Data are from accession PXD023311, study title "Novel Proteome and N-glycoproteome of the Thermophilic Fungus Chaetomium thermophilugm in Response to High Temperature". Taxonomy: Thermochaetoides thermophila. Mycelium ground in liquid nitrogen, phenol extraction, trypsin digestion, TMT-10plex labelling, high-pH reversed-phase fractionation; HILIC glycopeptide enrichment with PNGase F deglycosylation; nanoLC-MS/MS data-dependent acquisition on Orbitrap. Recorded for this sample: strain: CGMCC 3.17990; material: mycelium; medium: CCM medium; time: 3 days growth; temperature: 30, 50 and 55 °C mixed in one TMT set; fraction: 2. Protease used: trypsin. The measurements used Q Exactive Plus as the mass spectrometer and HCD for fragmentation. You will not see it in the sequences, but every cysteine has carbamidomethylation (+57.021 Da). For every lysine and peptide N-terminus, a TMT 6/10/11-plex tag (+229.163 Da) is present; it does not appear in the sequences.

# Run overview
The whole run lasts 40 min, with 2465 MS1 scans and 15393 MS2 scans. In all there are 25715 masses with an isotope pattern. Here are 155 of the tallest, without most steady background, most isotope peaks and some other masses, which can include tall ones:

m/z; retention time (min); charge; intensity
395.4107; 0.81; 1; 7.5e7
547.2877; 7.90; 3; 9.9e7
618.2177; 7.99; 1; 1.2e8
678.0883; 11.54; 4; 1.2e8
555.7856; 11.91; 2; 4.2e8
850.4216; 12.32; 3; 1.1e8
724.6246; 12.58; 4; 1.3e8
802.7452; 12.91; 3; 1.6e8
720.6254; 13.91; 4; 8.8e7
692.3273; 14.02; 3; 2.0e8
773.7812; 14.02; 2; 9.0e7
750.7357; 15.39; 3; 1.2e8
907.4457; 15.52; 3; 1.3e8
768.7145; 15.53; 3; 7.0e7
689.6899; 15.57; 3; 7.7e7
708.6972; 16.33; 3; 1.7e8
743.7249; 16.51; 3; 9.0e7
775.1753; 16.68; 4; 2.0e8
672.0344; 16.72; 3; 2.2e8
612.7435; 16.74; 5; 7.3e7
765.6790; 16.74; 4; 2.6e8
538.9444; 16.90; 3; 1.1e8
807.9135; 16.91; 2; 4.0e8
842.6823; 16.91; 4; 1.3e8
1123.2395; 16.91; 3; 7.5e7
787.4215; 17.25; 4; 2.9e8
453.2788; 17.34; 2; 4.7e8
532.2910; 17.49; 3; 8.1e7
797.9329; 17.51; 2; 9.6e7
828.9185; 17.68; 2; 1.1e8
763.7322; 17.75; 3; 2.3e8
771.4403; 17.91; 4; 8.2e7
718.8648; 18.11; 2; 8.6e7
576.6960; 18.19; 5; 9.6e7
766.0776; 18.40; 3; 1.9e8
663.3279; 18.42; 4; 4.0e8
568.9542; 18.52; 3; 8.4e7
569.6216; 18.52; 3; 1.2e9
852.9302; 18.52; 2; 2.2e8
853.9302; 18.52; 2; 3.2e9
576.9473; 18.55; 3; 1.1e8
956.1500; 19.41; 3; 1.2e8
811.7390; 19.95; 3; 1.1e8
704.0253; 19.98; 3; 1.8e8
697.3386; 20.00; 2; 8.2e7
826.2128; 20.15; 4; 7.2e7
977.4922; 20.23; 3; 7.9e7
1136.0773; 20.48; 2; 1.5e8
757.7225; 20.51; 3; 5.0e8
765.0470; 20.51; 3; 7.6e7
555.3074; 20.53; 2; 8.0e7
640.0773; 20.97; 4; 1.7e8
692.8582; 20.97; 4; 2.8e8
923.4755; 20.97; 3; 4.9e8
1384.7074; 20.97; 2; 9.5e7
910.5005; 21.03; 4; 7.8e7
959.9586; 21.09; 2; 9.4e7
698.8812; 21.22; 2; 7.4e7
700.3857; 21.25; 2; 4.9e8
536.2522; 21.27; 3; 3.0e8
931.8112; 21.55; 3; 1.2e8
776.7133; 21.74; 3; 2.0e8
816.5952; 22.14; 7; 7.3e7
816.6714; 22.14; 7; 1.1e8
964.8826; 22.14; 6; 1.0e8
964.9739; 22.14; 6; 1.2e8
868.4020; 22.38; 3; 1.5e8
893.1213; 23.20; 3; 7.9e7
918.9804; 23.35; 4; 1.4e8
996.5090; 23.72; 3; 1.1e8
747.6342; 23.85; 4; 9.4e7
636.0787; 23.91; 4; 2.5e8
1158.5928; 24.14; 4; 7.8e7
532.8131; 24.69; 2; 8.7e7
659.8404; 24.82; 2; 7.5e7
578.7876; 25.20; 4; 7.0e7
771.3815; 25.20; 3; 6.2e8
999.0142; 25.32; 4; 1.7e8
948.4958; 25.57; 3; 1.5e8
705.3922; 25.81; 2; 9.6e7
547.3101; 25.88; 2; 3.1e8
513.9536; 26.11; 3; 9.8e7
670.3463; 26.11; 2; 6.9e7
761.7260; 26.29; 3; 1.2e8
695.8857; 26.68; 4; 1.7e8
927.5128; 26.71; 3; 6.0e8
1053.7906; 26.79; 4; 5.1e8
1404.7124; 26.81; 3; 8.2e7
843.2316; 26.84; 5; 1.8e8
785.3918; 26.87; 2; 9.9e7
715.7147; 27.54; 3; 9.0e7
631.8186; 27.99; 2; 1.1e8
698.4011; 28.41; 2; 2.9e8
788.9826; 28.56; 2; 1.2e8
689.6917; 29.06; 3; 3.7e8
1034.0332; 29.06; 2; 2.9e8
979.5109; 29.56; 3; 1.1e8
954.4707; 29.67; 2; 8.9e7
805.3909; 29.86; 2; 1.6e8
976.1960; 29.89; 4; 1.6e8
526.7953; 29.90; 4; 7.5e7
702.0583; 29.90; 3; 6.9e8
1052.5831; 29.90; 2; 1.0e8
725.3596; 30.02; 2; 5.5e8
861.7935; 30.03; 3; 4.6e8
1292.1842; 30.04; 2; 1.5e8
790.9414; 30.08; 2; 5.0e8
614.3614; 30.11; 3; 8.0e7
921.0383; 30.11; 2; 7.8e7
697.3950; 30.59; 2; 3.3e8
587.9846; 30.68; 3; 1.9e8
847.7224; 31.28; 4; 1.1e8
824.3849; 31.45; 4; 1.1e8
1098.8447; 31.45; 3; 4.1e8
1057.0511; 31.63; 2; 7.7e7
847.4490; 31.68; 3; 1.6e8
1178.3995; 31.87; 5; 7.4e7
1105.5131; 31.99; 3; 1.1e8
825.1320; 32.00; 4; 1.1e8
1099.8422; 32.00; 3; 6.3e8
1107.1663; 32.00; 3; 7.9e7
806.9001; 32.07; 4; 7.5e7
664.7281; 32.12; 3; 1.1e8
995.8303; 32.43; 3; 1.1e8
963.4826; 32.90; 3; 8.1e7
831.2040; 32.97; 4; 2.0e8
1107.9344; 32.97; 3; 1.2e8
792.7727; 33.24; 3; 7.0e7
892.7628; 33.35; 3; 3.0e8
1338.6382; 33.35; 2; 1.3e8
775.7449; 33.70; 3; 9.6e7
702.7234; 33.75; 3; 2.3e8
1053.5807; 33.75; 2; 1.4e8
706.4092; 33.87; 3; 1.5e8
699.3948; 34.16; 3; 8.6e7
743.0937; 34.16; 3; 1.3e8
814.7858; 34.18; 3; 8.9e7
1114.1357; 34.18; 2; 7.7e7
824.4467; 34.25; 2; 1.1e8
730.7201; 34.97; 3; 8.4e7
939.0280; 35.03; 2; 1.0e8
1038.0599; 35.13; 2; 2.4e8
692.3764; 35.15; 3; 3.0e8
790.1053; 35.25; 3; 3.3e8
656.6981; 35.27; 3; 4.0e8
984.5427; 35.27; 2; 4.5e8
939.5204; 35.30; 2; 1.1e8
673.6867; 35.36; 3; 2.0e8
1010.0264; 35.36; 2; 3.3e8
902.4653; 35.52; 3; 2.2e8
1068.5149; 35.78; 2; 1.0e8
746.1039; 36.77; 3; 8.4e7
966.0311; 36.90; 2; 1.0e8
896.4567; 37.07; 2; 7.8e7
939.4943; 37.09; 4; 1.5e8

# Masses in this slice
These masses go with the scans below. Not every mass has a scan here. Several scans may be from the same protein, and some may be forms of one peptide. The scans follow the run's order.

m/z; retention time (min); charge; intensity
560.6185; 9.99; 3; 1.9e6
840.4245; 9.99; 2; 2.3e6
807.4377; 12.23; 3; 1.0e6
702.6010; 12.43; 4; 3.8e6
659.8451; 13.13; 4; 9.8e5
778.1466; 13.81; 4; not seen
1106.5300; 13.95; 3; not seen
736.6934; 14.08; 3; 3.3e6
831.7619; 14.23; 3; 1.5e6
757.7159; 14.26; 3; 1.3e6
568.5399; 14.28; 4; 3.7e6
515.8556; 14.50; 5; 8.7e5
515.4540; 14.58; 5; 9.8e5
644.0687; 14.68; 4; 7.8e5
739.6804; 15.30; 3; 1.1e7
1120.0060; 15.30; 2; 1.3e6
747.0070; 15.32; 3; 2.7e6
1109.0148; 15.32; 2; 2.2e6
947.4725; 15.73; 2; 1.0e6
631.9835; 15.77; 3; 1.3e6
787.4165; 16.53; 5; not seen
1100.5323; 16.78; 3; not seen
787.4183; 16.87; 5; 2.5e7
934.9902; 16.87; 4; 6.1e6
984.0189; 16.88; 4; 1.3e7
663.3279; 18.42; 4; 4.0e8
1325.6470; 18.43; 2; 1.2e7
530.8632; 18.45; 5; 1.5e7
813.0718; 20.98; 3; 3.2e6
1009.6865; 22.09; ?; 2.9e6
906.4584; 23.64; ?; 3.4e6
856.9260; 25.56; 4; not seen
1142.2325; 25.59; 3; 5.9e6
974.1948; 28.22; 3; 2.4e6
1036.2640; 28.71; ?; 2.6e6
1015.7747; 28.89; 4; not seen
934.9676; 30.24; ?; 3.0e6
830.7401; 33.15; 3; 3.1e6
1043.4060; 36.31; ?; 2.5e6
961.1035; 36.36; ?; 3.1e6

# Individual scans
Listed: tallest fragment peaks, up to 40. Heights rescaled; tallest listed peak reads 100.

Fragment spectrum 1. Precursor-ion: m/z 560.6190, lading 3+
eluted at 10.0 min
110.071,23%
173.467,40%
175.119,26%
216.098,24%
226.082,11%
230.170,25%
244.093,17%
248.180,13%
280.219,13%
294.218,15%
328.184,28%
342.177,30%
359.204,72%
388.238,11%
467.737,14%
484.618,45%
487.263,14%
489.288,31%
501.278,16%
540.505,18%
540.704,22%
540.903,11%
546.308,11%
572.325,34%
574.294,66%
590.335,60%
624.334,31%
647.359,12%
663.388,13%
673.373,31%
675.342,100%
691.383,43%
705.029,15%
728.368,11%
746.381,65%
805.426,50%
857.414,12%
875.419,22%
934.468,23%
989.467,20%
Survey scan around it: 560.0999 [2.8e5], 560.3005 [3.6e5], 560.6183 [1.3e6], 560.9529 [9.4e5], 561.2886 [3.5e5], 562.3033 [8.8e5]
Candidates:
* GTTTTNEATSQPSR, probability 0.99
Peak annotations: {"y1": 175.119, "y3": 359.204, "y4": 487.263, "y5": 574.294, "y6": 675.342, "y7": 746.381, "y8": 875.419, "y9": 989.467, "b2": 388.238, "b3": 489.288, "b4": 590.335, "b5": 691.383, "b6": 805.426, "b7": 934.468, "y3-17": 342.177, "y7-18": 728.368, "y8-18": 857.414, "b4-18": 572.325, "b5-18": 673.373, "a5": 663.388, "int(TN)": 216.098, "int(NE-18)": 226.082, "int(NE)": 244.093, "whole tag": 230.170}

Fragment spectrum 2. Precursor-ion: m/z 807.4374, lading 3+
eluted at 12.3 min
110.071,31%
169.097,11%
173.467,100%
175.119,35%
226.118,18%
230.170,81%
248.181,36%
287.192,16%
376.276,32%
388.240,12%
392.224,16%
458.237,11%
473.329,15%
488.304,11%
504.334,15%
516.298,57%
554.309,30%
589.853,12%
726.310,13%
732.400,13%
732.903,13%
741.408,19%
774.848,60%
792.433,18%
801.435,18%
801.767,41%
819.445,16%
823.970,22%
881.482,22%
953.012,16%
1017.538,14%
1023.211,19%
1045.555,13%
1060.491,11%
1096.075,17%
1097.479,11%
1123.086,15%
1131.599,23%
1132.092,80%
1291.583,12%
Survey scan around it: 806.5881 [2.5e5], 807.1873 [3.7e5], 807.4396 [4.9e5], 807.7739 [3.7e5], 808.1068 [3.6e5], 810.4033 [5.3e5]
Candidates:
* TGQGQAQEQSKGEEQK, probability 0.90
Peak annotations: {"y1": 376.276, "y2": 504.334, "y5": 819.445, "y13(2+)": 953.012, "y15(2+)": 1045.555, "b2": 388.240, "b3": 516.298, "b11(2+)": 801.435, "b11-18(2+)": 792.433, "a3": 488.304, "p-17(3+)": 801.767, "whole tag": 230.170}

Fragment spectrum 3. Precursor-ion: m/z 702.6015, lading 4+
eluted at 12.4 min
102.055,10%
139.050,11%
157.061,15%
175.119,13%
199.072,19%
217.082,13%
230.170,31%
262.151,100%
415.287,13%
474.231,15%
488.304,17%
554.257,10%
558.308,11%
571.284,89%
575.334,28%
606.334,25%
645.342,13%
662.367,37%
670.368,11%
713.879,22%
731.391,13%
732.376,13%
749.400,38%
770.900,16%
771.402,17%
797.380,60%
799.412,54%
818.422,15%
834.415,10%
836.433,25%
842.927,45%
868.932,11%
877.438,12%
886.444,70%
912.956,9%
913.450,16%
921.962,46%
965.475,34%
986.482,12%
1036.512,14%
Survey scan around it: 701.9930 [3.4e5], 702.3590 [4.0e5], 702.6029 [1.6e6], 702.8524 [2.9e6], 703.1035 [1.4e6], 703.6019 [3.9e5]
Candidates: unassigned

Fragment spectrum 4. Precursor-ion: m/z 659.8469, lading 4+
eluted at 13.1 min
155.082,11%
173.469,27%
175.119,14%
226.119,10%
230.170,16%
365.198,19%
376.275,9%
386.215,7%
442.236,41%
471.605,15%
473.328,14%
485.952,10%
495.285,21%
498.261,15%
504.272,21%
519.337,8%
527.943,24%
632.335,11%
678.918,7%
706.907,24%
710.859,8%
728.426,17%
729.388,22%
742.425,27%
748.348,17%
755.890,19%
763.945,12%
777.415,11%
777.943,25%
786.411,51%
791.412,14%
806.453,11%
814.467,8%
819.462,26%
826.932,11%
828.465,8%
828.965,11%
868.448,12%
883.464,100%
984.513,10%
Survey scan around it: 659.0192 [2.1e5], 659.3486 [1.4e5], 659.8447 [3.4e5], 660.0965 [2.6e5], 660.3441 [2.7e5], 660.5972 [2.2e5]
Candidates:
* AKRPGS(ph)SSSNAATPGPQVTER, probability 0.70
* AKRPGSS(ph)SSNAATPGPQVTER, probability 0.10
* AKRPGSSS(ph)SNAATPGPQVTER, probability 0.10
* AKRPGSSSS(ph)NAATPGPQVTER, probability 0.05
Peak annotations (first sequence): {"y1": 175.119, "y5": 632.335, "y6": 729.388, "y6(2+)": 365.198, "y7": 786.411, "y8": 883.464, "y8(2+)": 442.236, "y9": 984.513, "b10(2+)": 755.890, "b11(2+)": 791.412, "b11(3+)": 527.943, "b12(2+)": 826.932, "b6-98(2+)": 519.337, "b10-98(2+)": 706.907, "b11-98(2+)": 742.425, "b12-98(2+)": 777.943, "b13-98(2+)": 828.465, "b13-18(2+)": 868.448, "int(PG)": 155.082, "int(PQ)": 226.119, "whole tag": 230.170, "b13-98(2+) 13C": 828.965}

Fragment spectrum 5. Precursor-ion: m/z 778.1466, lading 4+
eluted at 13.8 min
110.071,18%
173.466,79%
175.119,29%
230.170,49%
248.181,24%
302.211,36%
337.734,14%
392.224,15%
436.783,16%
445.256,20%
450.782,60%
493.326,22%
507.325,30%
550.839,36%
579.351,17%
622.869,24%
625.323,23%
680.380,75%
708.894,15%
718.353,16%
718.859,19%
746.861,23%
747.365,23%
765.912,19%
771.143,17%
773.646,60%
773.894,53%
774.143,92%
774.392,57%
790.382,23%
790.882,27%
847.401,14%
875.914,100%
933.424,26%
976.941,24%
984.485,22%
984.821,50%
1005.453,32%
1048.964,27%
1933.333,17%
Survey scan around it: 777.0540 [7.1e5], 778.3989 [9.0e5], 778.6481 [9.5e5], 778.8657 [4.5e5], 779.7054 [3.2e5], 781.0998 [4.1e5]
Candidates:
* KSPEISGSN(deam)GNSGGEGSSEGNDAKR, probability 0.99
Peak annotations: {"y1": 175.119, "y3(2+)": 302.211, "y6(2+)": 445.256, "y10(2+)": 625.323, "y12(2+)": 718.353, "y13(2+)": 746.861, "y14(2+)": 790.382, "y15(2+)": 847.401, "y16(2+)": 875.914, "y17(2+)": 933.424, "y18(2+)": 976.941, "y19(2+)": 1005.453, "y20(2+)": 1048.964, "b2(2+)": 337.734, "b4(2+)": 450.782, "b5(2+)": 507.325, "b6(2+)": 550.839, "b7(2+)": 579.351, "b8(2+)": 622.869, "b9(2+)": 680.380, "b10(2+)": 708.894, "b11(2+)": 765.912, "p-18(4+)": 773.646, "p-17(4+)": 773.894, "whole tag": 230.170, "y12(2+) 13C": 718.859, "y13(2+) 13C": 747.365, "p-17(4+) 13C": 774.143, "p-17(4+) 13C2": 774.392, "y14(2+) 13C": 790.882}

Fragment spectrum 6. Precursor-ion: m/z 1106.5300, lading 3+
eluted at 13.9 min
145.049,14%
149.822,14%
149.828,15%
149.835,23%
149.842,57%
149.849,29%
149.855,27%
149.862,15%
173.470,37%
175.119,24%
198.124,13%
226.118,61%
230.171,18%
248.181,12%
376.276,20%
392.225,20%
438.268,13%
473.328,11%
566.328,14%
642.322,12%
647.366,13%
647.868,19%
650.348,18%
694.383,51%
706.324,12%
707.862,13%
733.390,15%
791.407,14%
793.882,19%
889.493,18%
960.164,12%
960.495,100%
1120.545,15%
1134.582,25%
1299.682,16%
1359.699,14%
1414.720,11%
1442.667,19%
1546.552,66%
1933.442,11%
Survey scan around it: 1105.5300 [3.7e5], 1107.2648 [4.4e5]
Candidates:
* AHQQPQSQPQPQPQPAQSAQSMPTM(ox)ADR as its M+2 isotope, probability 0.80
* none of these, probability 0.20
Peak annotations: {"y1": 175.119, "y6": 706.324, "b2": 438.268, "b3": 566.328, "b4": 694.383, "b8": 1134.582, "b10": 1359.699, "y6-64": 642.322, "y14-64": 1442.667, "whole tag": 230.171}

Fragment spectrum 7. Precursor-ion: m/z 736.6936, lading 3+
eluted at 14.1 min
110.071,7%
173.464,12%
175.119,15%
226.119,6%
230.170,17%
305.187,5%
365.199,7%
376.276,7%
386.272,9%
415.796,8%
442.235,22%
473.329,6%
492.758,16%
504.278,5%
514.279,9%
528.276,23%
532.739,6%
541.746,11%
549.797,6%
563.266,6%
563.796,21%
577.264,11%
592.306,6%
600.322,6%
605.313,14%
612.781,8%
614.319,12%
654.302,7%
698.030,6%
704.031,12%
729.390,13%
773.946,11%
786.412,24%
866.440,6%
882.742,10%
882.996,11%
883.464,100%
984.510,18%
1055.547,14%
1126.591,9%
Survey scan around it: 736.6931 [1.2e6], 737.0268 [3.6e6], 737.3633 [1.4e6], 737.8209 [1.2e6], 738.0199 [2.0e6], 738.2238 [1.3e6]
Candidates:
* RPGS(ph)SSSNAATPGPQVTER, probability 0.75
* RPGSSS(ph)SNAATPGPQVTER, probability 0.05
* RPGSS(ph)SSNAATPGPQVTER, probability 0.05
Peak annotations (first sequence): {"y1": 175.119, "y4": 504.278, "y6": 729.390, "y6(2+)": 365.199, "y7": 786.412, "y8": 883.464, "y8(2+)": 442.235, "y9": 984.510, "y9(2+)": 492.758, "y10": 1055.547, "y10(2+)": 528.276, "y11": 1126.591, "y11(2+)": 563.796, "b1": 386.272, "b8(2+)": 541.746, "b9(2+)": 577.264, "b10(2+)": 612.781, "y8-17": 866.440, "b4-98(2+)": 305.187, "b8-18(2+)": 532.739, "b11-18(2+)": 654.302, "p-98(3+)": 704.031, "int(PQ)": 226.119, "whole tag": 230.170}

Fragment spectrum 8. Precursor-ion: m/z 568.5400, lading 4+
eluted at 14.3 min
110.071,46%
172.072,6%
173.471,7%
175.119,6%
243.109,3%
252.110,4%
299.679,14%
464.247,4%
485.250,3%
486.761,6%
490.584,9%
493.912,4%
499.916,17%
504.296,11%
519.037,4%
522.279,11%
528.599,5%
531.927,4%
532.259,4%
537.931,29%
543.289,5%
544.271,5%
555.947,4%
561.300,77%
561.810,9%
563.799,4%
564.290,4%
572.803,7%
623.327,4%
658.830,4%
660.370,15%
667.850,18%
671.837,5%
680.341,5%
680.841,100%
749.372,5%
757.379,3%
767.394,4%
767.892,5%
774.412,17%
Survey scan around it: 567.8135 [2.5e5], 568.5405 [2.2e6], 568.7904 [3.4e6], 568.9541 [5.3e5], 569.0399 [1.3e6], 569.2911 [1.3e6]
Candidates:
* RPDCTLATTDHNVPTTSR, probability 0.99
Peak annotations: {"y1": 175.119, "y4": 464.247, "y5": 561.300, "y6": 660.370, "y7": 774.412, "y14(2+)": 757.379, "b3(2+)": 299.679, "b6(2+)": 486.761, "b7(2+)": 522.279, "b8(2+)": 572.803, "b9(2+)": 623.327, "b10(2+)": 680.841, "b11(2+)": 749.372, "b11(3+)": 499.916, "b12(3+)": 537.931, "y5-18": 543.289, "y5-17": 544.271, "b8-18(2+)": 563.799, "b10-18(2+)": 671.837, "int(HN)": 252.110, "imm(H)": 110.071}

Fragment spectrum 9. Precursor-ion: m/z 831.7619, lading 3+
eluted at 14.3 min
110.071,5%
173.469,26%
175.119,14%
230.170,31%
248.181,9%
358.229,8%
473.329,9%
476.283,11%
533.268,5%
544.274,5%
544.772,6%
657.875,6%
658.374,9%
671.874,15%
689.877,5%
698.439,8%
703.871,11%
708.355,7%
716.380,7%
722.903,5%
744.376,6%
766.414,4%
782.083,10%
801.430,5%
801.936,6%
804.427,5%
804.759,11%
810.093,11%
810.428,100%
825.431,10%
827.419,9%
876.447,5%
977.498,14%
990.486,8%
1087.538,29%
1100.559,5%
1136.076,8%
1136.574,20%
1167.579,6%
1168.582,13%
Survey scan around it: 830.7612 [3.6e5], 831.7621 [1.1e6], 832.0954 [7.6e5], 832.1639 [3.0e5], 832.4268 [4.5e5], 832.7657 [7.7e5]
Candidates:
* QEQEM(ox)ASKPPSQSDITSR, probability 0.99
Peak annotations: {"y1": 175.119, "y4": 476.283, "y9": 990.486, "y10": 1087.538, "y10(2+)": 544.274, "y11(2+)": 722.903, "y12(2+)": 766.414, "y13(2+)": 801.936, "b1": 358.229, "b4": 744.376, "b8(2+)": 703.871, "a4": 716.380, "p-64(3+)": 810.428, "whole tag": 230.170, "y10(2+) 13C": 544.772}

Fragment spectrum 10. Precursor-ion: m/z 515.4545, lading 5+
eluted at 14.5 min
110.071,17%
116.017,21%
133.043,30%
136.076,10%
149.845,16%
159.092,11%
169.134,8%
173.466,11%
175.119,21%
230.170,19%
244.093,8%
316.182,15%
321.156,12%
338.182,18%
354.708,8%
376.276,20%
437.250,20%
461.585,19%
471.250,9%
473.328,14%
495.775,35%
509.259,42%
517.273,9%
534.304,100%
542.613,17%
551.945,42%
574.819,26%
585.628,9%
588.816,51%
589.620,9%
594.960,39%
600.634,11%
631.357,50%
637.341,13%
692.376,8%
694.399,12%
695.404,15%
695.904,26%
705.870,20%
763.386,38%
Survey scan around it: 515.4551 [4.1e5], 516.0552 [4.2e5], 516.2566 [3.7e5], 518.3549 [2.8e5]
Candidates:
* HGQRPANWPHDQECPPVYR, probability 0.99
Peak annotations: {"y1": 175.119, "y2": 338.182, "y3": 437.250, "y4": 534.304, "y5": 631.357, "y5(2+)": 316.182, "b4(2+)": 354.708, "b7(2+)": 495.775, "b8(2+)": 588.816, "b9(2+)": 637.341, "b10(2+)": 705.870, "b11(2+)": 763.386, "b11(3+)": 509.259, "b12(3+)": 551.945, "b13(3+)": 594.960, "y2-17": 321.156, "y4-17": 517.273, "int(DQ)": 244.093, "imm(H)": 110.071, "imm(C(cam))": 133.043, "imm(Y)": 136.076, "imm(W)": 159.092, "whole tag": 230.170}

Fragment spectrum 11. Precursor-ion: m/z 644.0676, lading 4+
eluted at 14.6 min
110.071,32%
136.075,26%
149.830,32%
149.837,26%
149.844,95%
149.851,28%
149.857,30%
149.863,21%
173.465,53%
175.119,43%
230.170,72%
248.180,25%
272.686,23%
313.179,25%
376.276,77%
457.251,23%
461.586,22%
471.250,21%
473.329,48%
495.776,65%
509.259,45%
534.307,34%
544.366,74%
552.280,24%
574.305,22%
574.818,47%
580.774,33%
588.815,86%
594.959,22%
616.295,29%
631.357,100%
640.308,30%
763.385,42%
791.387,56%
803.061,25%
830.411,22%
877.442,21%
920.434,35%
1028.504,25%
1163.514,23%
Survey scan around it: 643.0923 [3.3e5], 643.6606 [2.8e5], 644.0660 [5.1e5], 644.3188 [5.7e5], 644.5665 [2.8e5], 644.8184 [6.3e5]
Same neutral mass as scan 10, in a different charge state and at about the same time. Shared peaks include scan 10's b7(2+), b8(2+), b11(2+), b11(3+), b13(3+), y1, y4 and y5.
Candidates:
* HGQRPANWPHDQECPPVYR, probability 0.99
Peak annotations: {"y1": 175.119, "y4": 534.307, "y5": 631.357, "y6": 791.387, "y7": 920.434, "y9": 1163.514, "b7(2+)": 495.776, "b8(2+)": 588.815, "b11(2+)": 763.385, "b11(3+)": 509.259, "b13(3+)": 594.959, "imm(H)": 110.071, "imm(Y)": 136.075, "whole tag": 230.170}

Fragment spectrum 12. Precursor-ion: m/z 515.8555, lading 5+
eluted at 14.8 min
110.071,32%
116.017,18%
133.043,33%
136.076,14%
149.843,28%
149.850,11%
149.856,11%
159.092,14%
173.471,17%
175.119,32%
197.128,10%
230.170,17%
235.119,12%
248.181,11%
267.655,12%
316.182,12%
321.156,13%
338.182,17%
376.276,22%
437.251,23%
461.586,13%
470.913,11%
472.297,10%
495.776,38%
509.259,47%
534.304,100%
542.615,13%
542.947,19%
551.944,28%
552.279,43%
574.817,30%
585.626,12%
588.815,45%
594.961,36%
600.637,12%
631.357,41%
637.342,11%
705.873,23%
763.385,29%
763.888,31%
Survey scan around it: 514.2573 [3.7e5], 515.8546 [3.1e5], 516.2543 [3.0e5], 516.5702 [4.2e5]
Candidates:
* HGQRPANWPHDQECPPVYR as its M+2 isotope, probability 0.98
Peak annotations: {"y1": 175.119, "y2": 338.182, "y3": 437.251, "y4": 534.304, "y4(2+)": 267.655, "y5": 631.357, "y5(2+)": 316.182, "b7(2+)": 495.776, "b8(2+)": 588.815, "b9(2+)": 637.342, "b10(2+)": 705.873, "b10(3+)": 470.913, "b11(2+)": 763.385, "b11(3+)": 509.259, "b12(3+)": 551.944, "b13(3+)": 594.961, "y2-17": 321.156, "int(PV)": 197.128, "int(PH)": 235.119, "imm(H)": 110.071, "imm(C(cam))": 133.043, "imm(Y)": 136.076, "imm(W)": 159.092, "whole tag": 230.170, "b12(3+) 13C": 552.279, "b11(2+) 13C": 763.888}

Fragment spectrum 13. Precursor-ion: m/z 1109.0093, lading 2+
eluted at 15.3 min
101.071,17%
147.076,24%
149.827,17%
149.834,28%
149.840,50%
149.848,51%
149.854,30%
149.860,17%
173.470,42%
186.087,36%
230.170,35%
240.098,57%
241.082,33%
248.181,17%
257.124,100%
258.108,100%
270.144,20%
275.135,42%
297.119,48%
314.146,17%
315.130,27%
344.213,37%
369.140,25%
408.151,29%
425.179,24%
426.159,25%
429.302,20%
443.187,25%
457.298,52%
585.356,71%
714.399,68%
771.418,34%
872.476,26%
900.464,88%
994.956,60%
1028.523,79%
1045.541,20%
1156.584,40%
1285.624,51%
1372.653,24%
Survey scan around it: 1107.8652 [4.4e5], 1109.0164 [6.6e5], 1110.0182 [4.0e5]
Candidates:
* NIQEGEQQESQQEGQQQ, probability 0.90
Peak annotations: {"y1": 147.076, "y2": 275.135, "b1": 344.213, "b2": 457.298, "b3": 585.356, "b4": 714.399, "b5": 771.418, "b6": 900.464, "b7": 1028.523, "b8": 1156.584, "b9": 1285.624, "b10": 1372.653, "y2-18": 257.124, "y2-17": 258.108, "y4-17": 443.187, "a2": 429.302, "int(GQ)": 186.087, "int(QEG-18)": 297.119, "int(GQQ)": 314.146, "int(QEG)": 315.130, "imm(Q)": 101.071, "whole tag": 230.170}

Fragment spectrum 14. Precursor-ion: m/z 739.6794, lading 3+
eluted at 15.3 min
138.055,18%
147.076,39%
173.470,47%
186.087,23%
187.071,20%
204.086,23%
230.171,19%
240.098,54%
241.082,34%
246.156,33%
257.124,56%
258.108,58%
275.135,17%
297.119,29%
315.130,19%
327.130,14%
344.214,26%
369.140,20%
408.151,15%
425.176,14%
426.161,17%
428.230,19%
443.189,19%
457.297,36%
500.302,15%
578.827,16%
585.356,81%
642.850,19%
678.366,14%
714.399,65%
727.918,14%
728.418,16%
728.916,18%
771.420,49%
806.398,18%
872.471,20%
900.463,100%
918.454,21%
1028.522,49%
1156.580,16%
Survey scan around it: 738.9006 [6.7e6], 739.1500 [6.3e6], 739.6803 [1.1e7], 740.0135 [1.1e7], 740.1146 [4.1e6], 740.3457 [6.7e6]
Same neutral mass as scan 13, at another charge and at about the same time. The peaks in common include that scan's b3, b4, b5, b6, b7, b8, y1 and y2.
Candidates:
* NIQEGEQQESQQEGQQQ, probability 0.99
Peak annotations: {"y1": 147.076, "y2": 275.135, "b1": 344.214, "b2": 457.297, "b3": 585.356, "b4": 714.399, "b5": 771.420, "b6": 900.463, "b7": 1028.522, "b8": 1156.580, "y2-18": 257.124, "y2-17": 258.108, "y4-17": 443.189, "a6": 872.471, "int(GQ)": 186.087, "int(EG)": 187.071, "int(QEG-18)": 297.119, "int(QEG)": 315.130, "whole tag": 230.171}

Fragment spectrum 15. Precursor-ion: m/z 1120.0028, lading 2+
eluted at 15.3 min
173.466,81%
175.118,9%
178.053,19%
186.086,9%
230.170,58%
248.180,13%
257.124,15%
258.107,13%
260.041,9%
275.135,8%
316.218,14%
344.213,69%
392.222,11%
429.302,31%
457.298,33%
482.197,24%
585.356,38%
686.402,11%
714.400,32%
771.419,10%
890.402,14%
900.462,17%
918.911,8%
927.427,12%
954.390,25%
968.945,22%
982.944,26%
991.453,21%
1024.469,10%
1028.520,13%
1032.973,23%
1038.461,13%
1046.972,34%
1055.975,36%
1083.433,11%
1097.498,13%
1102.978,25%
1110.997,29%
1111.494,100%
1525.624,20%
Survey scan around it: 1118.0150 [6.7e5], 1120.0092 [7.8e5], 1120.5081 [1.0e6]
Compared with scan 14, the neutral mass is about 21.97 Da heavier. Recurring here: scan 14's b1, b2, b3, b4, b5, b6, b7 and y2.
Candidates:
* NIQEGEQQESQQEGQQQ with a sodium ion in place of a proton (+21.982 Da); the site is not settled, probability 0.90
Peak annotations: {"y2": 275.135, "y8": 954.390, "y9": 1083.433, "y13": 1525.624, "b1": 344.213, "b2": 457.298, "b3": 585.356, "b4": 714.400, "b5": 771.419, "b6": 900.462, "b7": 1028.520, "y2-18": 257.124, "y2-17": 258.107, "a1": 316.218, "a2": 429.302, "a4": 686.402, "p-18(2+)": 1110.997, "p-17(2+)": 1111.494, "int(GQ)": 186.086, "whole tag": 230.170}

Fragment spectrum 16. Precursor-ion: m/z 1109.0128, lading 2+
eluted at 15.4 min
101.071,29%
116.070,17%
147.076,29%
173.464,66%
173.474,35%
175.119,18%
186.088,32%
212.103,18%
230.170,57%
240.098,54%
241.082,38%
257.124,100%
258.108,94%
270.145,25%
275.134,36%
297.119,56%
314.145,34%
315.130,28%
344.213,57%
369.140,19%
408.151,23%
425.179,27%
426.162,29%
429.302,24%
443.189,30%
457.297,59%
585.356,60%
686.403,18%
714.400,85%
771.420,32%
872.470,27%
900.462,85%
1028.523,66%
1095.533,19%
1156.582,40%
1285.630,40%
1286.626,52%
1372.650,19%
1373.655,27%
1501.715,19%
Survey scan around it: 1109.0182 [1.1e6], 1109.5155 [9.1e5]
Same neutral mass as scan 14, at another charge and at about the same time. The peaks in common include scan 14's b3, b4, b5, b6, b7, b8, y1 and y2.
Candidates:
* NIQEGEQQESQQEGQQQ, probability 0.99
Peak annotations: {"y1": 147.076, "y2": 275.134, "b1": 344.213, "b2": 457.297, "b3": 585.356, "b4": 714.400, "b5": 771.420, "b6": 900.462, "b7": 1028.523, "b8": 1156.582, "b9": 1285.630, "b10": 1372.650, "y2-18": 257.124, "y2-17": 258.108, "y4-17": 443.189, "a2": 429.302, "a4": 686.403, "a6": 872.470, "int(GQ)": 186.088, "int(QEG-18)": 297.119, "int(GQQ)": 314.145, "int(QEG)": 315.130, "imm(Q)": 101.071, "whole tag": 230.170, "b9 13C": 1286.626, "b10 13C": 1373.655}

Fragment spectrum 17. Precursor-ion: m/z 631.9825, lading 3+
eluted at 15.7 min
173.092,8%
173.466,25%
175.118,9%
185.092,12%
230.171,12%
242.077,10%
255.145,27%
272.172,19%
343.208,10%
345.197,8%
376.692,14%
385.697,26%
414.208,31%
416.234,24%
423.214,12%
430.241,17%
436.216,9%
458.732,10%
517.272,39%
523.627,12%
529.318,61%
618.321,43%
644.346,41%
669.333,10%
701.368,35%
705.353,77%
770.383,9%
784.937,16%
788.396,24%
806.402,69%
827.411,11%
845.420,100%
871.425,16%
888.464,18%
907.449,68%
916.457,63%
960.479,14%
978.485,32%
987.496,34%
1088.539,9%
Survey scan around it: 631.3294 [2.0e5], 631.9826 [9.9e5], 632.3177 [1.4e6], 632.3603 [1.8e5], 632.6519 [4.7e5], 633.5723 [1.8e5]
Candidates:
* DALN(deam)GSGAATTSTSSAPR, probability 0.99
Peak annotations: {"y1": 175.118, "y2": 272.172, "y3": 343.208, "y4": 430.241, "y5": 517.272, "y6": 618.321, "y7": 705.353, "y8": 806.402, "y9": 907.449, "y10": 978.485, "b1": 345.197, "b2": 416.234, "b3": 529.318, "b4": 644.346, "b5": 701.368, "b6": 788.396, "b7": 845.420, "b8": 916.457, "b9": 987.496, "b10": 1088.539, "y2-17": 255.145, "y10-18": 960.479, "b6-18": 770.383, "b7-18": 827.411, "a8": 888.464, "int(AT)": 173.092, "whole tag": 230.171}

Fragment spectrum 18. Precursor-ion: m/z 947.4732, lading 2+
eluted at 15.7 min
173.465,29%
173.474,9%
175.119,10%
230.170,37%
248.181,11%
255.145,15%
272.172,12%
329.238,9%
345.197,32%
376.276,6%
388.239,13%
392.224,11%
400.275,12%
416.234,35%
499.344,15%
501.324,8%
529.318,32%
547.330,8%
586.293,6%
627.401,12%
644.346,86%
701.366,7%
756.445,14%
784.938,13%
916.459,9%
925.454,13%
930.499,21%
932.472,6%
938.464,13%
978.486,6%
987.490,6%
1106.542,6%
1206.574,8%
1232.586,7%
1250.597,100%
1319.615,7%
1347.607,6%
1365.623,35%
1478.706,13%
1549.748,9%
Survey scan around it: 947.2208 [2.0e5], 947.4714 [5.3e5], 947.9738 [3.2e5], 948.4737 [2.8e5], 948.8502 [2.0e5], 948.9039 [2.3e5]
The same neutral mass as scan 17, in a different charge state and at about the same time. The peaks in common include that scan's b3, b4, b5, b8, b9, y1, y2 and y10.
Candidates:
* DALN(deam)GSGAATTSTSSAPR, probability 0.99
Peak annotations: {"y1": 175.119, "y2": 272.172, "y10": 978.486, "y12": 1106.542, "y14": 1250.597, "y15": 1365.623, "y16": 1478.706, "y17": 1549.748, "b1": 345.197, "b2": 416.234, "b3": 529.318, "b4": 644.346, "b5": 701.366, "b8": 916.459, "b9": 987.490, "y2-17": 255.145, "y14-18": 1232.586, "y15-18": 1347.607, "a2": 388.239, "a3": 501.324, "p-18(2+)": 938.464, "whole tag": 230.170}

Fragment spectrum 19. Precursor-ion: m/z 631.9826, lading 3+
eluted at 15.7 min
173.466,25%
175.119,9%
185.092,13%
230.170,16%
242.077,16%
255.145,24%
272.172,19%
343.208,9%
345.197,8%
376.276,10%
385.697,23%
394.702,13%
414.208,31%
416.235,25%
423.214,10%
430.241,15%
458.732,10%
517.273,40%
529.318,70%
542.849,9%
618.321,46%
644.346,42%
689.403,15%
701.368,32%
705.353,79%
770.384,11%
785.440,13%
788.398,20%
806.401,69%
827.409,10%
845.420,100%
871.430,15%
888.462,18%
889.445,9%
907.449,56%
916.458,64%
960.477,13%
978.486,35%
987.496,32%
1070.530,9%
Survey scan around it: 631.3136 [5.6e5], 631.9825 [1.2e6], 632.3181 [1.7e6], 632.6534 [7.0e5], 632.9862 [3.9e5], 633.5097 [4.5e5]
Same precursor as scan 17 and at about the same time. The peaks in common include that scan's y3, y4, y5, y6, y7, y8, y9 and y10.
Candidates:
* DALN(deam)GSGAATTSTSSAPR, probability 0.99
Peak annotations: {"y1": 175.119, "y2": 272.172, "y3": 343.208, "y4": 430.241, "y5": 517.273, "y6": 618.321, "y7": 705.353, "y8": 806.401, "y9": 907.449, "y10": 978.486, "b1": 345.197, "b2": 416.235, "b3": 529.318, "b4": 644.346, "b5": 701.368, "b6": 788.398, "b7": 845.420, "b8": 916.458, "b9": 987.496, "y2-17": 255.145, "y8-18(2+)": 394.702, "y9-18": 889.445, "y10-18": 960.477, "b6-18": 770.384, "b7-18": 827.409, "b10-18": 1070.530, "a8": 888.462, "whole tag": 230.170}

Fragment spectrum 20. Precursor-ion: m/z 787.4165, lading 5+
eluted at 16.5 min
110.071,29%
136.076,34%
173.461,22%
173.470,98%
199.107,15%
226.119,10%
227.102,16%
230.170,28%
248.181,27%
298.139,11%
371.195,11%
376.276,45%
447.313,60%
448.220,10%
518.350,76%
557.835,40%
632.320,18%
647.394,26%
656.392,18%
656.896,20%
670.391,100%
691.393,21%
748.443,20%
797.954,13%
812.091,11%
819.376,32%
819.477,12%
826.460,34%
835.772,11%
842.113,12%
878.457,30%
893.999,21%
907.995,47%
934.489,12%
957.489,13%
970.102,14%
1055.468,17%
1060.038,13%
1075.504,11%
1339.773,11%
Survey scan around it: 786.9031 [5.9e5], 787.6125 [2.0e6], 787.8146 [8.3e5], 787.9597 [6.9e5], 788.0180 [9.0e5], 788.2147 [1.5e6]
Candidates:
* ASGKPAGSPQPGTGYPPGSSHGAQPASPEATEAAK, probability 0.90
Peak annotations: {"y1": 376.276, "y2": 447.313, "y3": 518.350, "y4": 647.394, "y5": 748.443, "y6": 819.477, "y20(2+)": 1060.038, "b8(2+)": 557.835, "b10": 1339.773, "b10(2+)": 670.391, "b13(2+)": 797.954, "b14(2+)": 826.460, "b15(2+)": 907.995, "b22(3+)": 812.091, "b23(3+)": 835.772, "b24(3+)": 878.457, "int(PE-28)": 199.107, "int(PQ)": 226.119, "int(PE)": 227.102, "int(PEA)": 298.139, "imm(H)": 110.071, "imm(Y)": 136.076, "whole tag": 230.170}

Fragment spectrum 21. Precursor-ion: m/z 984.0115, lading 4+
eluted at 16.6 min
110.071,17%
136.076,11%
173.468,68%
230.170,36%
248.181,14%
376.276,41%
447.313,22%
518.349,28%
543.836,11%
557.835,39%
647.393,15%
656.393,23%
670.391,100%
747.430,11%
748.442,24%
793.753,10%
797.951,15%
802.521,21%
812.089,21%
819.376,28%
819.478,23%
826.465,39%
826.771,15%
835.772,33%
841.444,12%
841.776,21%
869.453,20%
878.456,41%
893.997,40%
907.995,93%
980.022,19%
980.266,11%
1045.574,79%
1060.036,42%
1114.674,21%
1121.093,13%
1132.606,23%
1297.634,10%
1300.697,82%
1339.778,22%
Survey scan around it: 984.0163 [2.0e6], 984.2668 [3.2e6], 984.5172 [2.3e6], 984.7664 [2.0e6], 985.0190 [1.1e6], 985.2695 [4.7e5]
The same neutral mass as scan 20, in a different charge state and at about the same time. The peaks in common include that scan's b24(3+), y1, y2, y3, y4, y5, y6 and y20(2+).
Candidates:
* ASGKPAGSPQPGTGYPPGSSHGAQPASPEATEAAK, probability 0.99
Peak annotations: {"y1": 376.276, "y2": 447.313, "y3": 518.349, "y4": 647.393, "y5": 748.442, "y6": 819.478, "y8": 1045.574, "y9": 1132.606, "y11": 1300.697, "y20(2+)": 1060.036, "y25(2+)": 1297.634, "b4": 802.521, "b8": 1114.674, "b8(2+)": 557.835, "b10": 1339.778, "b10(2+)": 670.391, "b12(2+)": 747.430, "b13(2+)": 797.951, "b14(2+)": 826.465, "b15(2+)": 907.995, "b22(3+)": 812.089, "b23(3+)": 835.772, "b24(3+)": 878.456, "imm(H)": 110.071, "imm(Y)": 136.076, "whole tag": 230.170}

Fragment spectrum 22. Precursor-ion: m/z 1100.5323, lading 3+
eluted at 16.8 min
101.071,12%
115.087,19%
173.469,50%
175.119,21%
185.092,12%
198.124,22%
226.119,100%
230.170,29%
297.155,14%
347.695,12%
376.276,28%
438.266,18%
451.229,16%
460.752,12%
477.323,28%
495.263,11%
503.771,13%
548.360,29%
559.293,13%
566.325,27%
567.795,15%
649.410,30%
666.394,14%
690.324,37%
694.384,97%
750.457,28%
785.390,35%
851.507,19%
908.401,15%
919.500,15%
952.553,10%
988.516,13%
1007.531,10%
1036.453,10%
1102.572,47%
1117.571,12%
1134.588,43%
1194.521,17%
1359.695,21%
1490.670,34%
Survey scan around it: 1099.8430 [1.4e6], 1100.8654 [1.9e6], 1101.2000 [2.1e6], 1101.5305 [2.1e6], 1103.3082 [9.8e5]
Candidates:
* AHQQPQSQPQPQPQPAQSAQSMPTMADR, probability 0.90
Peak annotations: {"y1": 175.119, "y6": 690.324, "y8": 908.401, "y9": 1036.453, "y11": 1194.521, "y14": 1490.670, "b2": 438.266, "b3": 566.325, "b4": 694.384, "b4(2+)": 347.695, "b6": 919.500, "b7(2+)": 503.771, "b8": 1134.588, "b8(2+)": 567.795, "b10": 1359.695, "b7-18": 988.516, "b8-17": 1117.571, "int(QP-28)": 198.124, "int(QP)": 226.119, "int(QPA)": 297.155, "int(QPQP)": 451.229, "imm(Q)": 101.071, "whole tag": 230.170}

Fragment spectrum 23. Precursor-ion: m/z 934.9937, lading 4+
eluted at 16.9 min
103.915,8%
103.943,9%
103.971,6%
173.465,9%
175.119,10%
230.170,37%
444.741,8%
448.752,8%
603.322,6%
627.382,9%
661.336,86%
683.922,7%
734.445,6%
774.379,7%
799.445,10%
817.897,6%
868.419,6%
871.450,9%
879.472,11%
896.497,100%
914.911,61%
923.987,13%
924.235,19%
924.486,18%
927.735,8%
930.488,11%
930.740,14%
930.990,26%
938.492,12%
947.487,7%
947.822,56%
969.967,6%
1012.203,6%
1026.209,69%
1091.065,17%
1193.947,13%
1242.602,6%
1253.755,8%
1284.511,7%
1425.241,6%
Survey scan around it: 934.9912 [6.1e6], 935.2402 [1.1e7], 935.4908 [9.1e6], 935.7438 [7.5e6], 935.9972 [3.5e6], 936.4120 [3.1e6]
Candidates:
* AGSTDARPSESSTASTTTSSASTLKPPVTQAQR, probability 0.90
Peak annotations: {"y1": 175.119, "y5": 603.322, "y7": 799.445, "y8": 896.497, "y8(2+)": 448.752, "y9": 1253.755, "y9(2+)": 627.382, "y10(2+)": 683.922, "y11(2+)": 734.445, "y26(2+)": 1425.241, "y28(3+)": 1026.209, "b5": 661.336, "b7(2+)": 444.741, "b14(2+)": 774.379, "b15(2+)": 817.897, "b16(2+)": 868.419, "b24(2+)": 1242.602, "b25(3+)": 947.822, "y8-17": 879.472, "b7-17": 871.450, "p-18(4+)": 930.488, "p-17(4+)": 930.740, "whole tag": 230.170, "p-17(4+) 13C": 930.990}

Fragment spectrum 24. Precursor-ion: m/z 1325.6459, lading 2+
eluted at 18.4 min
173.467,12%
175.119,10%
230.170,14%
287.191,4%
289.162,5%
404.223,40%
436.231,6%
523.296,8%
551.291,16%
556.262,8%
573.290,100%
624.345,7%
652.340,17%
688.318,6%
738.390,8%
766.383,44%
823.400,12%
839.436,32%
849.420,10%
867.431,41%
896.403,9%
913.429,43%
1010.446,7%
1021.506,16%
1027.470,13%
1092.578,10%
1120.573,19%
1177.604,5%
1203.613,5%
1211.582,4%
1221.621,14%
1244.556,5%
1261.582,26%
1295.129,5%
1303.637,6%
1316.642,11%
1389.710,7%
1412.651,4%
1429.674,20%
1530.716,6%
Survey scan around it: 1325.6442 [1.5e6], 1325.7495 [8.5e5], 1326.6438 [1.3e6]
Candidates:
* GN(deam)FTNTPGVTPAPHNPQDHFNR as its M+2 isotope, probability 0.40
* GNFTN(deam)TPGVTPAPHNPQDHFNR as its M+2 isotope, probability 0.35
* GNFTNTPGVTPAPHNPQDHFNR as its M+3 isotope, probability 0.15
Peak annotations (first sequence): {"y1": 175.119, "y2": 289.162, "y3": 436.231, "y4": 573.290, "y5": 688.318, "y7": 913.429, "y8": 1027.470, "y10": 1261.582, "y12": 1429.674, "y13": 1530.716, "b1": 287.191, "y4-17": 556.262, "y7-17": 896.403, "y8-17": 1010.446, "y10-17": 1244.556, "y12-17": 1412.651, "whole tag": 230.170}

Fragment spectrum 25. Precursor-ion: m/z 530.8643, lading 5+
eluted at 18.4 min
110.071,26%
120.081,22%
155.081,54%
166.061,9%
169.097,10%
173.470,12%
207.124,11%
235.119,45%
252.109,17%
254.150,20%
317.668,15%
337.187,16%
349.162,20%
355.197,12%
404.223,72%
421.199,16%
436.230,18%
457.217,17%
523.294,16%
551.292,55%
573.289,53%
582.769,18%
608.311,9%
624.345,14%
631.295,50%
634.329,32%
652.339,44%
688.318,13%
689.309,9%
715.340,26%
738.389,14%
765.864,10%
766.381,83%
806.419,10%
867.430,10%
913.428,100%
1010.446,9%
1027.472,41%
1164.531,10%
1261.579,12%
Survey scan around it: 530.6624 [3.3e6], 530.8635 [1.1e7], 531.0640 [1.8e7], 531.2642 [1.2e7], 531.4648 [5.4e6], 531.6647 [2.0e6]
Candidates:
* GNFTN(deam)TPGVTPAPHNPQDHFNR as its M+2 isotope, probability 0.45
* GN(deam)FTNTPGVTPAPHNPQDHFNR as its M+2 isotope, probability 0.30
* GNFTNTPGVTPAPHNPQDHFNR as its M+3 isotope, probability 0.10
Peak annotations (first sequence): {"y3": 436.230, "y4": 573.289, "y5": 688.318, "y7": 913.428, "y7(2+)": 457.217, "y8": 1027.472, "y9": 1164.531, "y9(2+)": 582.769, "y10": 1261.579, "y10(2+)": 631.295, "y10(3+)": 421.199, "y12(2+)": 715.340, "y13(2+)": 765.864, "y8-17": 1010.446, "int(PG)": 155.081, "int(PA)": 169.097, "int(PH-28)": 207.124, "int(PH)": 235.119, "int(HN)": 252.109, "int(PGV)": 254.150, "int(PHN)": 349.162, "int(TPGV)": 355.197, "imm(H)": 110.071, "imm(F)": 120.081}

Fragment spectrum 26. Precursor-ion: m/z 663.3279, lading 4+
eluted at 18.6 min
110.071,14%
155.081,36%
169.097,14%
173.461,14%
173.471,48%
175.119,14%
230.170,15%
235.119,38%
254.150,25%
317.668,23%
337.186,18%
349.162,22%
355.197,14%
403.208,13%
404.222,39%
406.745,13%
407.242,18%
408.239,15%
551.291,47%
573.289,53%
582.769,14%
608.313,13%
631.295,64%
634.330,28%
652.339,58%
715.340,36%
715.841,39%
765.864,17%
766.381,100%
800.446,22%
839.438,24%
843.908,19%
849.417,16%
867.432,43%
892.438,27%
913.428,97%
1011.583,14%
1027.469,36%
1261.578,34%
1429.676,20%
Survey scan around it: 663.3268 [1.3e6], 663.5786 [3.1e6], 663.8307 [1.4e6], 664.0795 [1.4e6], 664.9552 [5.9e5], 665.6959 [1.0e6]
Candidates:
* GNFTN(deam)TPGVTPAPHNPQDHFNR as its M+2 isotope, probability 0.45
* GN(deam)FTNTPGVTPAPHNPQDHFNR as its M+2 isotope, probability 0.35
* GNFTNTPGVTPAPHNPQDHFNR as its M+3 isotope, probability 0.05
Peak annotations (first sequence): {"y1": 175.119, "y4": 573.289, "y7": 913.428, "y8": 1027.469, "y9(2+)": 582.769, "y10": 1261.578, "y10(2+)": 631.295, "y12": 1429.676, "y12(2+)": 715.340, "y13(2+)": 765.864, "y15(2+)": 843.908, "y16(2+)": 892.438, "int(PGV)": 254.150, "int(PHN)": 349.162, "int(TPGV)": 355.197, "int(PAPH)": 403.208, "imm(H)": 110.071, "whole tag": 230.170, "y12(2+) 13C": 715.841}

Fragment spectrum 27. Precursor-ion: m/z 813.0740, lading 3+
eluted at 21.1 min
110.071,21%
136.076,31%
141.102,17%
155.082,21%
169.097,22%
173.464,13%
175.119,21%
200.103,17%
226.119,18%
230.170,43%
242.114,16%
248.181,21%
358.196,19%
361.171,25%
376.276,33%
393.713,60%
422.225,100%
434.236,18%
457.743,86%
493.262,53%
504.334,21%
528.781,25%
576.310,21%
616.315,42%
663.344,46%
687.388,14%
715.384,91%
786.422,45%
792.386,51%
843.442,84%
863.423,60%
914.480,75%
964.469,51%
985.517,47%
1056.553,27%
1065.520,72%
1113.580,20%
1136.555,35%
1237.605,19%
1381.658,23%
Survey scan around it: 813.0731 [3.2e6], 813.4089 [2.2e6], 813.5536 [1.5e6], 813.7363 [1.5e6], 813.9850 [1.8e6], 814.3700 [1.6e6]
Candidates:
* EEAGVAGAAAGSTATTAESAATASR, probability 0.99
Peak annotations: {"y1": 175.119, "y4": 434.236, "y6": 576.310, "y7": 663.344, "y8": 792.386, "y9": 863.423, "y10": 964.469, "y11": 1065.520, "y12": 1136.555, "y13": 1237.605, "y15": 1381.658, "b4": 616.315, "b5": 715.384, "b6": 786.422, "b7": 843.442, "b8": 914.480, "b9": 985.517, "b10": 1056.553, "b11": 1113.580, "a5": 687.388, "int(AGA)": 200.103, "int(STAT)": 361.171, "whole tag": 230.170}

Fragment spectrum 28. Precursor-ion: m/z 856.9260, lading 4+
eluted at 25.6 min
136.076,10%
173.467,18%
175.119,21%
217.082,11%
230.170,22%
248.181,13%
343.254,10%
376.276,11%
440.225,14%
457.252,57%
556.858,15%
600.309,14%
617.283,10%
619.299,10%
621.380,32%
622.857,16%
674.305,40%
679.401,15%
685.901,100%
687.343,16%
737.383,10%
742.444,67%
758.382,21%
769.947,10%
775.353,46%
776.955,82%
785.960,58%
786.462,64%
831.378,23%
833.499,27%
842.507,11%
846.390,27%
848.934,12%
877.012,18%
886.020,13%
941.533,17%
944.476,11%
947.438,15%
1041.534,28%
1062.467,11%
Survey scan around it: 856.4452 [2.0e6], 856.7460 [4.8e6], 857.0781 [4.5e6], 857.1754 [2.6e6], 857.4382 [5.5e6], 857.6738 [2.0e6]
Candidates:
* KVLSPEEELSLSESSSSDDTATGCPGQR, probability 0.99
Peak annotations: {"y1": 175.119, "y4": 457.252, "y5": 617.283, "y6": 674.305, "y7": 775.353, "y8": 846.390, "y9": 947.438, "y10": 1062.467, "b6(2+)": 556.858, "b7(2+)": 621.380, "b8(2+)": 685.901, "b9(2+)": 742.444, "b10(2+)": 785.960, "b11(2+)": 842.507, "b12(2+)": 886.020, "y4-17": 440.225, "b10-18(2+)": 776.955, "b11-18(2+)": 833.499, "b12-18(2+)": 877.012, "b13-18(2+)": 941.533, "int(SE)": 217.082, "whole tag": 230.170, "b10(2+) 13C": 786.462}

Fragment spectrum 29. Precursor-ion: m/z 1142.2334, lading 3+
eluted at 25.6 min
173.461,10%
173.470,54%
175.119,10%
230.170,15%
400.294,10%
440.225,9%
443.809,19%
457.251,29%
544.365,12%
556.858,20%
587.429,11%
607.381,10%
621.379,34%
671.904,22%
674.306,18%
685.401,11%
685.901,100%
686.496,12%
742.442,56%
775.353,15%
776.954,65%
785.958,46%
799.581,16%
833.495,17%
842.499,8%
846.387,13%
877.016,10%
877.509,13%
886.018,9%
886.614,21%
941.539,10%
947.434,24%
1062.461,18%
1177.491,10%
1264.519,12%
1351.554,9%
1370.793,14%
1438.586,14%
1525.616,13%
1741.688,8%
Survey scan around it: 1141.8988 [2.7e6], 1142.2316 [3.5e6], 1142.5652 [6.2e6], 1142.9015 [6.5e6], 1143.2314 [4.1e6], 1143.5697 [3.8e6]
Same neutral mass as scan 28, at another charge and at about the same time. The peaks in common include scan 28's b12(2+), y1, y4, y6, y7, y8, y9 and y10.
Candidates:
* KVLSPEEELSLSESSSSDDTATGCPGQR, probability 0.99
Peak annotations: {"y1": 175.119, "y4": 457.251, "y6": 674.306, "y7": 775.353, "y8": 846.387, "y9": 947.434, "y10": 1062.461, "y11": 1177.491, "y12": 1264.519, "y13": 1351.554, "y14": 1438.586, "y15": 1525.616, "y17": 1741.688, "b1": 587.429, "b2": 686.496, "b3": 799.581, "b3(2+)": 400.294, "b4": 886.614, "b4(2+)": 443.809, "b6(2+)": 556.858, "b7(2+)": 621.379, "b8": 1370.793, "b8(2+)": 685.901, "b9(2+)": 742.442, "b10(2+)": 785.958, "b11(2+)": 842.499, "b12(2+)": 886.018, "y4-17": 440.225, "b10-18(2+)": 776.954, "b11-18(2+)": 833.495, "b12-18(2+)": 877.016, "b12-17(2+)": 877.509, "b13-18(2+)": 941.539, "whole tag": 230.170}

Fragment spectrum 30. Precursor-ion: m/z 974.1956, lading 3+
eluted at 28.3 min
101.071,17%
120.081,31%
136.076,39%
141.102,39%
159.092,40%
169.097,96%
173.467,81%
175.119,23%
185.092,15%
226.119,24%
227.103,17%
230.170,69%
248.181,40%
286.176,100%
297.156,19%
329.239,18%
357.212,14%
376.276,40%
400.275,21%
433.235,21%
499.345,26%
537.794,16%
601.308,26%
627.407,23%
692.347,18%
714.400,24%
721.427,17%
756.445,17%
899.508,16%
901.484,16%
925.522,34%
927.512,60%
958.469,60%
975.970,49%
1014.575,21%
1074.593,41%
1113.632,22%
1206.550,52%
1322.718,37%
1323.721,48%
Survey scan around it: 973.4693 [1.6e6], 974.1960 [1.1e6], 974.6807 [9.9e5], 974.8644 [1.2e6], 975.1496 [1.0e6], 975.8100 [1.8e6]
Candidates:
* DAPLSSTLVGATQQPAQTPQVIQNAR, probability 0.60
* none of these, probability 0.40
Peak annotations: {"y1": 175.119, "y8": 925.522, "y12": 1322.718, "b7": 901.484, "b8": 1014.575, "b9": 1113.632, "imm(Q)": 101.071, "whole tag": 230.170, "y12 13C": 1323.721}

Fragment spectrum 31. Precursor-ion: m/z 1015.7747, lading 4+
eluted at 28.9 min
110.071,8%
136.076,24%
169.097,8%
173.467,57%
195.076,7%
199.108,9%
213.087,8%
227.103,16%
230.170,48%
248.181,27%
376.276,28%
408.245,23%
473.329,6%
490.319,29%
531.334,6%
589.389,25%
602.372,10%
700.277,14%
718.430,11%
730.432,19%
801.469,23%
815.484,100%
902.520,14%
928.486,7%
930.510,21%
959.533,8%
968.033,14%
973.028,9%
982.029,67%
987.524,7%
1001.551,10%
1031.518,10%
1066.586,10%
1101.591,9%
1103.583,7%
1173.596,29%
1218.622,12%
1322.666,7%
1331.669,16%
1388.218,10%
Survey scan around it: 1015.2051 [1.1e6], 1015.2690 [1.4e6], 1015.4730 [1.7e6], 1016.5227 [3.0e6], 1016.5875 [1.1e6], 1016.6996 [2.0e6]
Candidates:
* SLTAQATGGSNASSAAKPAATEDDLLGDADPEVNK, probability 0.90
Peak annotations: {"y1": 376.276, "y2": 490.319, "y3": 589.389, "y4": 718.430, "y5": 815.484, "y5(2+)": 408.245, "y6": 930.510, "y7": 1001.551, "y9": 1173.596, "b3": 531.334, "b4": 602.372, "b5": 730.432, "b6": 801.469, "b7": 902.520, "b8": 959.533, "b10": 1103.583, "b17-17(2+)": 973.028, "b24-17(2+)": 1322.666, "int(PA)": 169.097, "int(PE-28)": 199.108, "int(DP)": 213.087, "int(PE)": 227.103, "whole tag": 230.170}

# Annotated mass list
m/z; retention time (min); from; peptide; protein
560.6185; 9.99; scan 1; GTTTTNEATSQPSR; MADS-box domain-containing protein (G0SBW2)
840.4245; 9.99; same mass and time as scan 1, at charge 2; GTTTTNEATSQPSR; MADS-box domain-containing protein (G0SBW2)
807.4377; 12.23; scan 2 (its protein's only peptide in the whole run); TGQGQAQEQSKGEEQK; ABC1 atypical kinase-like domain-containing protein (G0SGV4) (rests on one peptide)
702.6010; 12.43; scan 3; unknown; -
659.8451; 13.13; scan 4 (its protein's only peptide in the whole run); AKRPGS(ph)SSSNAATPGPQVTER (site uncertain); Uncharacterized protein (G0S2G0) (rests on one peptide)
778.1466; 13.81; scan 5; KSPEISGSN(deam)GNSGGEGSSEGNDAKR; MADS-box domain-containing protein (G0SBW2)
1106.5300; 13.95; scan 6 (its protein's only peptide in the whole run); AHQQPQSQPQPQPQPAQSAQSMPTM(ox)ADR as its M+2 isotope (uncertain); mRNA-capping enzyme subunit beta (G0S2R4), if the peptide is right (rests on one peptide)
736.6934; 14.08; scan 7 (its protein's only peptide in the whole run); RPGS(ph)SSSNAATPGPQVTER (site uncertain); Uncharacterized protein (G0S2G0) (rests on one peptide)
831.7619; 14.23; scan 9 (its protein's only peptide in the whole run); QEQEM(ox)ASKPPSQSDITSR; Uncharacterized protein (G0S9M1) (rests on one peptide)
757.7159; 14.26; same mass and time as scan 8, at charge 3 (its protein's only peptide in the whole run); RPDCTLATTDHNVPTTSR; 3-isopropylmalate dehydratase (G0S3Q4) (rests on one peptide)
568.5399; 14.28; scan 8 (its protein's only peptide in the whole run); RPDCTLATTDHNVPTTSR; 3-isopropylmalate dehydratase (G0S3Q4) (rests on one peptide)
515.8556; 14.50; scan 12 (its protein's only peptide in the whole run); HGQRPANWPHDQECPPVYR as its M+2 isotope; Calmodulin (G0SAR7) (rests on one peptide)
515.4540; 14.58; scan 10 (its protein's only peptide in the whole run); HGQRPANWPHDQECPPVYR; Calmodulin (G0SAR7) (rests on one peptide)
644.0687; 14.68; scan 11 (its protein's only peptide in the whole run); HGQRPANWPHDQECPPVYR; Calmodulin (G0SAR7) (rests on one peptide)
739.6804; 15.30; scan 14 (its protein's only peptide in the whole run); NIQEGEQQESQQEGQQQ; Single-stranded DNA-binding protein (G0S604) (rests on one peptide)
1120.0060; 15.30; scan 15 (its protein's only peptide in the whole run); NIQEGEQQESQQEGQQQ + a sodium ion in place of a proton (+21.982 Da) (site open); Single-stranded DNA-binding protein (G0S604) (rests on one peptide)
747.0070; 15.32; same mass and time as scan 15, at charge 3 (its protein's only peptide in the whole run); NIQEGEQQESQQEGQQQ with a sodium ion in place of a proton (+21.982 Da); the site is not settled; Single-stranded DNA-binding protein (G0S604) (rests on one peptide)
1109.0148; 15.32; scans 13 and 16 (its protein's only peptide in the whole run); NIQEGEQQESQQEGQQQ; Single-stranded DNA-binding protein (G0S604) (rests on one peptide)
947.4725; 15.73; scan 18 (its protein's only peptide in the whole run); DALN(deam)GSGAATTSTSSAPR; Uncharacterized protein (G0SCR8) (rests on one peptide)
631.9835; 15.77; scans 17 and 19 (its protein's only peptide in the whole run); DALN(deam)GSGAATTSTSSAPR; Uncharacterized protein (G0SCR8) (rests on one peptide)
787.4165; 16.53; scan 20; ASGKPAGSPQPGTGYPPGSSHGAQPASPEATEAAK; Protein kinase C-like (G0S7P8)
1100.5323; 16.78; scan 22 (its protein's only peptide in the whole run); AHQQPQSQPQPQPQPAQSAQSMPTMADR; mRNA-capping enzyme subunit beta (G0S2R4) (rests on one peptide)
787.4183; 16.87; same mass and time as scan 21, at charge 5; ASGKPAGSPQPGTGYPPGSSHGAQPASPEATEAAK; Protein kinase C-like (G0S7P8)
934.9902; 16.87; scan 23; AGSTDARPSESSTASTTTSSASTLKPPVTQAQR; Putative rab guanyl-nucleotide exchange factor (G0RXR6)
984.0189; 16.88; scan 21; ASGKPAGSPQPGTGYPPGSSHGAQPASPEATEAAK; Protein kinase C-like (G0S7P8)
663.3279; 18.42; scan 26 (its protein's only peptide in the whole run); GNFTN(deam)TPGVTPAPHNPQDHFNR as its M+2 isotope (uncertain); Uncharacterized protein (G0SEK2) (rests on one peptide)
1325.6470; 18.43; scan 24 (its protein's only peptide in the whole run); GN(deam)FTNTPGVTPAPHNPQDHFNR as its M+2 isotope (uncertain); Uncharacterized protein (G0SEK2) (rests on one peptide)
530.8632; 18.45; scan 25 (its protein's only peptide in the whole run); GNFTN(deam)TPGVTPAPHNPQDHFNR as its M+2 isotope (uncertain); Uncharacterized protein (G0SEK2) (rests on one peptide)
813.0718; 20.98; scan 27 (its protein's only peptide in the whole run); EEAGVAGAAAGSTATTAESAATASR; Uncharacterized protein (G0S237) (rests on one peptide)
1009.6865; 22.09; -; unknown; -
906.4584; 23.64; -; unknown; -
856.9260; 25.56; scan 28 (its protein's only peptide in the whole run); KVLSPEEELSLSESSSSDDTATGCPGQR; Globin-sensor domain-containing protein (G0RZQ1) (rests on one peptide)
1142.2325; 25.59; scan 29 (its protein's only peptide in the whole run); KVLSPEEELSLSESSSSDDTATGCPGQR; Globin-sensor domain-containing protein (G0RZQ1) (rests on one peptide)
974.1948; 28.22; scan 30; DAPLSSTLVGATQQPAQTPQVIQNAR (uncertain); Putative rab guanyl-nucleotide exchange factor (G0RXR6), if the peptide is right
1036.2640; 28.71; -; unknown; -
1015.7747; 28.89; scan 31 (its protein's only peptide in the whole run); SLTAQATGGSNASSAAKPAATEDDLLGDADPEVNK; Putative calcium ion binding protein (G0S1Y0) (rests on one peptide)
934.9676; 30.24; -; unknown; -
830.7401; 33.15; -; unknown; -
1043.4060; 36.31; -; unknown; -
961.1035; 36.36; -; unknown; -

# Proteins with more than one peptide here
- Scans 1 and 5: 2 peptides of MADS-box domain-containing protein (CTHT_0055000, G0SBW2, Chaetomium thermophilum). These scans cover residues 527-540 and 654-678 of its 684 residues.
- Scans 4 and 7: 2 peptides of Uncharacterized protein (CTHT_0017100, G0S2G0, Chaetomium thermophilum). These scans cover residues 602-622 of its 756 residues.